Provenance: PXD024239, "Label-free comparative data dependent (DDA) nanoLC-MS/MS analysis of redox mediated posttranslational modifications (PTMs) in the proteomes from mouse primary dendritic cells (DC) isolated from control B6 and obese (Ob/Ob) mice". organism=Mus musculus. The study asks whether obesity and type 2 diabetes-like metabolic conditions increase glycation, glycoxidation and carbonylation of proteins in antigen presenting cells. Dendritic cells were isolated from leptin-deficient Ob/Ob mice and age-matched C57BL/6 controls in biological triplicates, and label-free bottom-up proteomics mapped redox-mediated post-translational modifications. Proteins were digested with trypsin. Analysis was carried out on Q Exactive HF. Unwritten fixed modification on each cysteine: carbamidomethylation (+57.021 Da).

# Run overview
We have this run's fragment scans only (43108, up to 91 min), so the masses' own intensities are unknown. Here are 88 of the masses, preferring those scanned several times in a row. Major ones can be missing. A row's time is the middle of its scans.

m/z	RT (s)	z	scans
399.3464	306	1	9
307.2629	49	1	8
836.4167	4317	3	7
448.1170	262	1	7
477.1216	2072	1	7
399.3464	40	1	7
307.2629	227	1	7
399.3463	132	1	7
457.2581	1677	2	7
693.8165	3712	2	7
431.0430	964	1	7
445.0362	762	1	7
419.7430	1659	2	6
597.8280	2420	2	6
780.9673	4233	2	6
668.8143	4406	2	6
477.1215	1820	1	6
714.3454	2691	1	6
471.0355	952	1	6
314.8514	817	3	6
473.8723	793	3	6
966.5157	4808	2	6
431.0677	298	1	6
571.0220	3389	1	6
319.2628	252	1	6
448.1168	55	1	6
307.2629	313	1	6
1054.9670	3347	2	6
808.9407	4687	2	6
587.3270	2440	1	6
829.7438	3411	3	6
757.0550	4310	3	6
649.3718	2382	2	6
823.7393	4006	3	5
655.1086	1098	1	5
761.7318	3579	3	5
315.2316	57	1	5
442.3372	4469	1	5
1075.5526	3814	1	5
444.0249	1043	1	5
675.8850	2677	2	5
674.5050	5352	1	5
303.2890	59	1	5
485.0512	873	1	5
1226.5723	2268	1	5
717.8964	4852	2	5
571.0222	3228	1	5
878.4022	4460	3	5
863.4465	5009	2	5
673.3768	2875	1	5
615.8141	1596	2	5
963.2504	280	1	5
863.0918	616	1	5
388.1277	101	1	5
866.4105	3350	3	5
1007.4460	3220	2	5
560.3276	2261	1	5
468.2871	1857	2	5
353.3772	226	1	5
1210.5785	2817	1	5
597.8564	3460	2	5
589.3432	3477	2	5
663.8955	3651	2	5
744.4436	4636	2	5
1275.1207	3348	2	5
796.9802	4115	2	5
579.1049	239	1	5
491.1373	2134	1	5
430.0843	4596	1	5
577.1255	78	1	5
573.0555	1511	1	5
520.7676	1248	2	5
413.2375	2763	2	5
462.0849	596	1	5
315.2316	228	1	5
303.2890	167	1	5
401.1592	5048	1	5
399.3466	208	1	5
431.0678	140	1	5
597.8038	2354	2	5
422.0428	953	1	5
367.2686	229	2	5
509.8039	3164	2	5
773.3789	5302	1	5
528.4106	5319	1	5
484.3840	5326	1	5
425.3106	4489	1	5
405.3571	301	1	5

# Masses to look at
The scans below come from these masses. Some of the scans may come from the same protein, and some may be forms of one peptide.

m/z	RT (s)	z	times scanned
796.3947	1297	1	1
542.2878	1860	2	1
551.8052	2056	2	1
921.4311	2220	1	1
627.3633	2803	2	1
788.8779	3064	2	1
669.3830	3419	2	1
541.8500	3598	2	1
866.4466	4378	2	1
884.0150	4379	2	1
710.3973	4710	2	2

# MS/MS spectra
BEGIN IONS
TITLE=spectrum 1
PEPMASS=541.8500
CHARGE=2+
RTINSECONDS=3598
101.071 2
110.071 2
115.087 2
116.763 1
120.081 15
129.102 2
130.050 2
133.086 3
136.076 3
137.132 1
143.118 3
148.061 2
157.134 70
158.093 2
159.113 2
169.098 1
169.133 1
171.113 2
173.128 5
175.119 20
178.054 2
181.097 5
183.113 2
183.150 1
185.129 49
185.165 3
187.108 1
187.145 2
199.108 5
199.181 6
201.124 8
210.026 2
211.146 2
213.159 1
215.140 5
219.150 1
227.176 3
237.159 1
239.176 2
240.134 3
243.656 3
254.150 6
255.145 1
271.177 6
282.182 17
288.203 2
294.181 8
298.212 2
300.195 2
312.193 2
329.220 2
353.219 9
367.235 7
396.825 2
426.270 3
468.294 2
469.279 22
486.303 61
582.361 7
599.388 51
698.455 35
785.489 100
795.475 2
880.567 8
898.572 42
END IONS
Top hit: ALLSVLPTIR (prob. 99%)
Protein: Ubiquitin carboxyl-terminal hydrolase 5 (Usp5, P56399)
Identified fragments: [(175.119, "y1 +R"), (288.203, "y2 +I"), (486.303, "y4 +PT"), (599.388, "y5 +L"), (300.195, "y5^2"), (698.455, "y6 +V"), (785.489, "y7 +S"), (898.572, "y8 +L"), (185.129, "b2 +AL"), (298.212, "b3 +L"), (158.093, "y1-17"), (271.177, "y2-17"), (468.294, "y4-18"), (469.279, "y4-17"), (582.361, "y5-17"), (880.567, "y8-18"), (367.235, "b4-18"), (157.134, "a2"), (159.113, "SV-28 internal"), (169.098, "SV-18 internal"), (171.113, "PT-28 internal"), (173.128, "LS-28 internal"), (181.097, "PT-18 internal"), (183.113, "LS-18 internal"), (183.150, "LP-28 internal"), (185.165, "VL-28 internal"), (187.108, "SV internal"), (187.145, "TI-28 internal"), (199.108, "PT internal"), (199.181, "LL-28 internal"), (201.124, "LS internal"), (211.146, "LP internal"), (213.159, "VL internal"), (215.140, "TI internal"), (227.176, "LL internal"), (294.181, "LPT-18 internal"), (312.193, "LPT internal")]

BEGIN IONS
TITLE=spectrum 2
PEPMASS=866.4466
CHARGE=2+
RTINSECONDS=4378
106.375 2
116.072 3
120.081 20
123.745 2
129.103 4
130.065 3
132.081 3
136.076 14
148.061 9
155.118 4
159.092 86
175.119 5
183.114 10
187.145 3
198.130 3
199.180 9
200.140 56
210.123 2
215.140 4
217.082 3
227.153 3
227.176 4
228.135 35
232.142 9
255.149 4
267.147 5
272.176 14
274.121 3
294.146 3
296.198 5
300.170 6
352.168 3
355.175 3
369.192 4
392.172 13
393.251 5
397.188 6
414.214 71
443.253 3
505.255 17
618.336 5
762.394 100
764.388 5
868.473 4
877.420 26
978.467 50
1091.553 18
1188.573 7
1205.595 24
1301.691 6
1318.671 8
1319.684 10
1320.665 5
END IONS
Top hit: NLWLNLTDGSILCGR (prob. 99%)
Protein: Ubiquitin carboxyl-terminal hydrolase 5 (Usp5, P56399)
Identified fragments: [(175.119, "y1 +R"), (232.142, "y2 +G"), (392.172, "y3 +C"), (505.255, "y4 +L"), (618.336, "y5 +I"), (762.394, "y7 +GS"), (877.420, "y8 +D"), (978.467, "y9 +T"), (1091.553, "y10 +L"), (1205.595, "y11 +N"), (1318.671, "y12 +L"), (228.135, "b2 +NL"), (414.214, "b3 +W"), (1188.573, "y11-17"), (210.123, "b2-18"), (397.188, "b3-17"), (200.140, "a2"), (187.145, "LT-28 internal"), (199.180, "IL-28 internal"), (215.140, "LT internal"), (217.082, "TD internal"), (227.176, "IL internal"), (272.176, "LW-28 internal"), (274.121, "LC internal"), (300.170, "LW internal"), (159.092, "imm W"), (1319.684, "y12 iso1")]

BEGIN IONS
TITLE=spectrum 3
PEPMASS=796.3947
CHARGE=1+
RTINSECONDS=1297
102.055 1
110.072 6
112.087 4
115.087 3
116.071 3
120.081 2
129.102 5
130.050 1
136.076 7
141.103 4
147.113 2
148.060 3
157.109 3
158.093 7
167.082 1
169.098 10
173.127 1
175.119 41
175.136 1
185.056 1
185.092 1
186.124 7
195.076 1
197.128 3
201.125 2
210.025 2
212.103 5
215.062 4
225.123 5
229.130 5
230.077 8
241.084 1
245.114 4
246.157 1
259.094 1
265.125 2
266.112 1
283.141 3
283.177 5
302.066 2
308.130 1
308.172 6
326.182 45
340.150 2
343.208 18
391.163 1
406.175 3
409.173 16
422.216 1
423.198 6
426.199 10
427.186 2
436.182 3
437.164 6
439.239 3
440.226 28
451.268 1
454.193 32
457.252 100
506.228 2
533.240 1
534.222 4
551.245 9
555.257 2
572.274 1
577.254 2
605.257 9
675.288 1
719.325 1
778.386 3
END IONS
Top hit: (pyro)-QLDNPAR (prob. 99%)
Protein: Ubiquitin carboxyl-terminal hydrolase 5 (Usp5, P56399)
Identified fragments: [(175.119, "y1 +R"), (246.157, "y2 +A"), (343.208, "y3 +P"), (457.252, "y4 +N"), (572.274, "y5 +D"), (225.123, "b2 +(pyro)-QL"), (340.150, "b3 +D"), (454.193, "b4 +N"), (551.245, "b5 +P"), (157.109, "y1-18"), (439.239, "y4-18"), (440.226, "y4-17"), (555.257, "y5-17"), (436.182, "b4-18"), (437.164, "b4-17"), (533.240, "b5-18"), (534.222, "b5-17"), (605.257, "b6-17"), (197.128, "a2"), (426.199, "a4"), (778.386, "precursor-18"), (141.103, "PA-28 internal"), (169.098, "PA internal"), (212.103, "NP internal"), (230.077, "DN internal"), (283.141, "NPA internal"), (112.087, "imm R-17")]

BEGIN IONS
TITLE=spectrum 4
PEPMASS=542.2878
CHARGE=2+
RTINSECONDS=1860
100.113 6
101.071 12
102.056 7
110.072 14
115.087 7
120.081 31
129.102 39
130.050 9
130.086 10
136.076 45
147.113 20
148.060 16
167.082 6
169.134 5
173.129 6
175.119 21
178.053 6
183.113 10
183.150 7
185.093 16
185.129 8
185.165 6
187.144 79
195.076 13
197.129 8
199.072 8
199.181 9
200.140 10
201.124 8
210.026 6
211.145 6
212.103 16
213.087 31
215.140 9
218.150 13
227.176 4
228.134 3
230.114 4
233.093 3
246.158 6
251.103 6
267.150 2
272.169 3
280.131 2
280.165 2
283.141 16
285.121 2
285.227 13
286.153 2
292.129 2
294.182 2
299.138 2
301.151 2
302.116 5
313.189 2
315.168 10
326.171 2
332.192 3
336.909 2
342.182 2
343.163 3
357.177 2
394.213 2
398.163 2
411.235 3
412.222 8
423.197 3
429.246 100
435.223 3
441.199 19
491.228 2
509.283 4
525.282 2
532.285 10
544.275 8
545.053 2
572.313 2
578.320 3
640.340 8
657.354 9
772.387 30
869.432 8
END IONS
Top hit: TIPDIDPNAK (prob. 99%)
Protein: Coatomer subunit alpha (Copa, Q8CIE6)
Identified fragments: [(147.113, "y1 +K"), (218.150, "y2 +A"), (332.192, "y3 +N"), (429.246, "y4 +P"), (544.275, "y5 +D"), (657.354, "y6 +I"), (772.387, "y7 +D"), (869.432, "y8 +P"), (435.223, "y8^2"), (215.140, "b2 +TI"), (129.102, "y1-18"), (130.086, "y1-17"), (200.140, "y2-18"), (201.124, "y2-17"), (315.168, "y3-17"), (411.235, "y4-18"), (412.222, "y4-17"), (640.340, "y6-17"), (197.129, "b2-18"), (294.182, "b3-18"), (187.144, "a2"), (283.141, "PNA internal"), (326.171, "IPD internal"), (441.199, "PDID internal")]

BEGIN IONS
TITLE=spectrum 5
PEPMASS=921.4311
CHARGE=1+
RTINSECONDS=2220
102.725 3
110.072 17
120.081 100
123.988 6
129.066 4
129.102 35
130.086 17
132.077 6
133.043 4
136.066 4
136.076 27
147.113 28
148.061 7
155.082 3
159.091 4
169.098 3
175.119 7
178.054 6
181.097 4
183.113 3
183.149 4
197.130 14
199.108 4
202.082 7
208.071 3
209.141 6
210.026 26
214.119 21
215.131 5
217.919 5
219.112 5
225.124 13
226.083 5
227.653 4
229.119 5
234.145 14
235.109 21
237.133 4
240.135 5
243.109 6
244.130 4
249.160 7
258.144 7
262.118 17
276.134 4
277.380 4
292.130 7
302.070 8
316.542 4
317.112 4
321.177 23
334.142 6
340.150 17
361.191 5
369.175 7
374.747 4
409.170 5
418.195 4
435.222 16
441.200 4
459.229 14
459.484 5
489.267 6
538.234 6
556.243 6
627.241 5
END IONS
Top hit: (pyro)-QLDFNSSK (prob. 99%)
Protein: Coatomer subunit alpha (Copa, Q8CIE6)
Identified fragments: [(147.113, "y1 +K"), (234.145, "y2 +S"), (321.177, "y3 +S"), (435.222, "y4 +N"), (225.124, "b2 +(pyro)-QL"), (340.150, "b3 +D"), (129.102, "y1-18"), (418.195, "y4-17"), (197.130, "a2"), (120.081, "imm F")]

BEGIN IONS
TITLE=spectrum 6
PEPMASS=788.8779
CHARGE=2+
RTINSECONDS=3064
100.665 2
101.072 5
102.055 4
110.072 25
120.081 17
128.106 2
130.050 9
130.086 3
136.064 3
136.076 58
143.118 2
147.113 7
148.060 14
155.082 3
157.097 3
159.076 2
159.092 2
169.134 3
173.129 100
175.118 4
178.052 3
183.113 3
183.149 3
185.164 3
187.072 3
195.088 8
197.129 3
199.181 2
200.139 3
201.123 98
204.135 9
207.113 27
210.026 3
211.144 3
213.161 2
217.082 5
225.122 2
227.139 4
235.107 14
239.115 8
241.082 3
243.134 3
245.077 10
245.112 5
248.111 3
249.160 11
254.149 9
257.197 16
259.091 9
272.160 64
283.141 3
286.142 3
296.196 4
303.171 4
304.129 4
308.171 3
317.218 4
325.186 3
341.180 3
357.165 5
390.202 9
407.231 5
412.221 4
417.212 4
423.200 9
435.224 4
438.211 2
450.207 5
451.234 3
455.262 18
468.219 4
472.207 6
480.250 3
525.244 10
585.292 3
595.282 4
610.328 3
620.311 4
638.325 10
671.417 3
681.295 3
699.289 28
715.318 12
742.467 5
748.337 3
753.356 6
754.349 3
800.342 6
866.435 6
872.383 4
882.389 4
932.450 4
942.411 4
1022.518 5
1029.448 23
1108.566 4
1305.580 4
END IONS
Top hit: SLAYLSAATHGLDEE (prob. 99%)
Protein: Coatomer subunit alpha (Copa, Q8CIE6)
Identified fragments: [(148.060, "y1 +E"), (699.289, "y6"), (800.342, "y7 +T"), (942.411, "y9 +AA"), (1029.448, "y10 +S"), (201.123, "b2 +SL"), (272.160, "b3 +A"), (435.224, "b4 +Y"), (130.050, "y1-18"), (259.091, "y2-18"), (183.113, "b2-18"), (254.149, "b3-18"), (417.212, "b4-18"), (173.129, "a2"), (407.231, "a4"), (159.076, "SA internal"), (195.088, "HG internal"), (207.113, "AY-28 internal"), (217.082, "DE-28 internal"), (235.107, "AY internal"), (239.115, "TH internal"), (245.077, "DE internal"), (286.142, "GLD internal"), (308.171, "HGL internal"), (423.200, "HGLD internal"), (102.055, "imm E"), (110.072, "imm H"), (136.076, "imm Y")]

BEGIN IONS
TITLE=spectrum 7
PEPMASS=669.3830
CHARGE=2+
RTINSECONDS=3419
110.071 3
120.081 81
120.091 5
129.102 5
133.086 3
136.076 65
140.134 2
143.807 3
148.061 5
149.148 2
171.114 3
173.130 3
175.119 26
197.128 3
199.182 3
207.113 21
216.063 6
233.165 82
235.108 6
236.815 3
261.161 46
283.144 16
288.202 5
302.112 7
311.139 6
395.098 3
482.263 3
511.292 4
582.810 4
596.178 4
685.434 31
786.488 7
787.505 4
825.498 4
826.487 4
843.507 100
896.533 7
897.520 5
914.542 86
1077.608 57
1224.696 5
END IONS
Top hit: IFYAGTGNLLLR (prob. 99%)
Protein: Coatomer subunit alpha (Copa, Q8CIE6)
Identified fragments: [(175.119, "y1 +R"), (288.202, "y2 +L"), (685.434, "y6"), (786.488, "y7 +T"), (843.507, "y8 +G"), (914.542, "y9 +A"), (1077.608, "y10 +Y"), (261.161, "b2 +IF"), (825.498, "y8-18"), (826.487, "y8-17"), (896.533, "y9-18"), (897.520, "y9-17"), (233.165, "a2"), (207.113, "YA-28 internal"), (235.108, "YA internal"), (283.144, "FY-28 internal"), (311.139, "FY internal"), (120.081, "imm F"), (136.076, "imm Y")]

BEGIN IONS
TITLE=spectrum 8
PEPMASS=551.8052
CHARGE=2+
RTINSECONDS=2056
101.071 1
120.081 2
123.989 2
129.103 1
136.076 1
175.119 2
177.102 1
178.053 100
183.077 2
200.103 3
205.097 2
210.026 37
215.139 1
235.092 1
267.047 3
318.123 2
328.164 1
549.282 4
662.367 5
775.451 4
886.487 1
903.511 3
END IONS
Top hit: AQQLITICR (prob. 90%)
Protein: Coatomer subunit alpha (Copa, Q8CIE6)
Identified fragments: [(175.119, "y1 +R"), (549.282, "y4 +TIC"), (662.367, "y5 +I"), (775.451, "y6 +L"), (903.511, "y7 +Q"), (200.103, "b2 +AQ"), (328.164, "b3 +Q"), (318.123, "y2-17"), (886.487, "y7-17"), (183.077, "b2-17"), (101.071, "imm Q")]

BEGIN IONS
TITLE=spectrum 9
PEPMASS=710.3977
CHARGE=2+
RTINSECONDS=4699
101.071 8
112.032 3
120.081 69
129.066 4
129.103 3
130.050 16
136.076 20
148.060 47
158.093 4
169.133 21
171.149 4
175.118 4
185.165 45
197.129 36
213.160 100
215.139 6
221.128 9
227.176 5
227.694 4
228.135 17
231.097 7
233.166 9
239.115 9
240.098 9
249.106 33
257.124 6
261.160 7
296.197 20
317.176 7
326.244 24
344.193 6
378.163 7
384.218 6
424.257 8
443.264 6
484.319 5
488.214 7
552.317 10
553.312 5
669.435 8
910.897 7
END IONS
Top hit: VLIFPVVQQFTE (prob. 80%)
Protein: Importin-9 (Ipo9, Q91YE6), if the peptide is right
Identified fragments: [(148.060, "y1 +E"), (249.106, "y2 +T"), (213.160, "b2 +VL"), (326.244, "b3 +I"), (669.435, "b6 +FPV"), (130.050, "y1-18"), (231.097, "y2-18"), (378.163, "y3-18"), (185.165, "a2"), (169.133, "PV-28 internal"), (197.129, "PV internal"), (227.176, "LI internal"), (228.135, "VQ internal"), (233.166, "IF-28 internal"), (257.124, "QQ internal"), (261.160, "IF internal"), (296.197, "PVV internal"), (424.257, "PVVQ internal"), (443.264, "FPVV internal"), (552.317, "PVVQQ internal"), (101.071, "imm Q"), (120.081, "imm F")]

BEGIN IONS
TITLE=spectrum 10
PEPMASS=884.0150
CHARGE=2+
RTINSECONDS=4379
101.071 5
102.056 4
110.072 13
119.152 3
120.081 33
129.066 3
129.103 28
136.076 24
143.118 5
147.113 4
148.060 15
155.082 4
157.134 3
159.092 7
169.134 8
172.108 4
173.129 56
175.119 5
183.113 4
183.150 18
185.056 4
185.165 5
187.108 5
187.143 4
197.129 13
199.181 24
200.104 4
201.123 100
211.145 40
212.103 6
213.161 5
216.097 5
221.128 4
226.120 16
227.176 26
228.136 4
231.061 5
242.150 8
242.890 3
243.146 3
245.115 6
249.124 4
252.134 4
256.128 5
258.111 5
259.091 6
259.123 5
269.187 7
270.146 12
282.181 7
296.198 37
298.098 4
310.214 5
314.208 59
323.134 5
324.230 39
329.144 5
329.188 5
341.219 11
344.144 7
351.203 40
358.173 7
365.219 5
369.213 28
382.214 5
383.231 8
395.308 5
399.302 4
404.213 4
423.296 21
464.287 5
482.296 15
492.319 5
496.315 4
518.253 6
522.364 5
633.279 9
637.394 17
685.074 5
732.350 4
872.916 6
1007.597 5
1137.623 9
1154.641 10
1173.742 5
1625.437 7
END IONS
Top hit: SILLSVPLLVVDNKQE (prob. 99%)
Protein: Coatomer subunit alpha (Copa, Q8CIE6)
Identified fragments: [(148.060, "y1 +E"), (404.213, "y3 +KQ"), (518.253, "y4 +N"), (633.279, "y5 +D"), (732.350, "y6 +V"), (1154.641, "y10"), (201.123, "b2 +SI"), (314.208, "b3 +L"), (258.111, "y2-18"), (259.091, "y2-17"), (1137.623, "y10-17"), (183.113, "b2-18"), (296.198, "b3-18"), (496.315, "b5-18"), (173.129, "a2"), (310.214, "VPL internal"), (324.230, "PLL internal"), (329.144, "VDN internal"), (358.173, "DNK internal"), (423.296, "VPLL internal"), (522.364, "PLLVV internal"), (637.394, "PLLVVD internal"), (101.071, "imm Q"), (102.056, "imm E")]

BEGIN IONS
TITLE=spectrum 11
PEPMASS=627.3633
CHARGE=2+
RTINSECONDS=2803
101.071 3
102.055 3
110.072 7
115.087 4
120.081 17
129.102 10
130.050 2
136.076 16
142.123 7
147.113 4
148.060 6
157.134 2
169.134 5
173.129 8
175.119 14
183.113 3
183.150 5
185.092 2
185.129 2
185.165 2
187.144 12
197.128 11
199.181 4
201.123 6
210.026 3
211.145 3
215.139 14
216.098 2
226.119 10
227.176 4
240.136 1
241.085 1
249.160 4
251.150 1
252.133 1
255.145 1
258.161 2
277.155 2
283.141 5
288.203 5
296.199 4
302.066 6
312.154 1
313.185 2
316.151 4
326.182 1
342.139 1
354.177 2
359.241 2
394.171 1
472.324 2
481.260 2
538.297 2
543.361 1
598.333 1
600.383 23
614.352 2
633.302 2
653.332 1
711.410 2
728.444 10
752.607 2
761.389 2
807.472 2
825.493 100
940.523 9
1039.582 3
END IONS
Top hit: LTVDPQGALAIR (prob. 99%)
Protein: Importin-9 (Ipo9, Q91YE6)
Identified fragments: [(175.119, "y1 +R"), (288.203, "y2 +I"), (359.241, "y3 +A"), (472.324, "y4 +L"), (543.361, "y5 +A"), (600.383, "y6 +G"), (728.444, "y7 +Q"), (825.493, "y8 +P"), (940.523, "y9 +D"), (1039.582, "y10 +V"), (215.139, "b2 +LT"), (711.410, "y7-17"), (197.128, "b2-18"), (296.199, "b3-18"), (187.144, "a2"), (157.134, "AL-28 internal"), (173.129, "TV-28 internal"), (183.113, "TV-18 internal"), (185.129, "AL internal"), (201.123, "TV internal"), (226.119, "PQ internal"), (283.141, "PQG internal"), (312.154, "VDP internal"), (313.185, "GALA internal"), (316.151, "TVD internal"), (354.177, "PQGA internal"), (538.297, "PQGALA internal"), (101.071, "imm Q")]

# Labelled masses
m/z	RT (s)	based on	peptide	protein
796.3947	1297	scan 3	(pyro)-QLDNPAR	Usp5
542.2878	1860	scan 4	TIPDIDPNAK	Copa
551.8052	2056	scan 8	AQQLITICR	Copa
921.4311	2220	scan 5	(pyro)-QLDFNSSK	Copa
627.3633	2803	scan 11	LTVDPQGALAIR	Ipo9
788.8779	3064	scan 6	SLAYLSAATHGLDEE	Copa
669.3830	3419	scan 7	IFYAGTGNLLLR	Copa
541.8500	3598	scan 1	ALLSVLPTIR	Usp5
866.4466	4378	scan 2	NLWLNLTDGSILCGR	Usp5
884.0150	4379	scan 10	SILLSVPLLVVDNKQE	Copa
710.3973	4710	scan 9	VLIFPVVQQFTE (uncertain)	Ipo9, if the peptide is right

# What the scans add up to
- Scans 1, 2 and 3: 3 peptides of Ubiquitin carboxyl-terminal hydrolase 5 (Usp5, P56399). These scans cover residues 8-17, 185-191 and 207-221 of its 858 residues.
- Scans 4, 5, 6, 7, 8 and 10: 6 peptides of Coatomer subunit alpha (Copa, Q8CIE6). These scans cover residues 343-350, 456-467, 756-770, 784-793, 1031-1046 and 1050-1058 of its 1224 residues.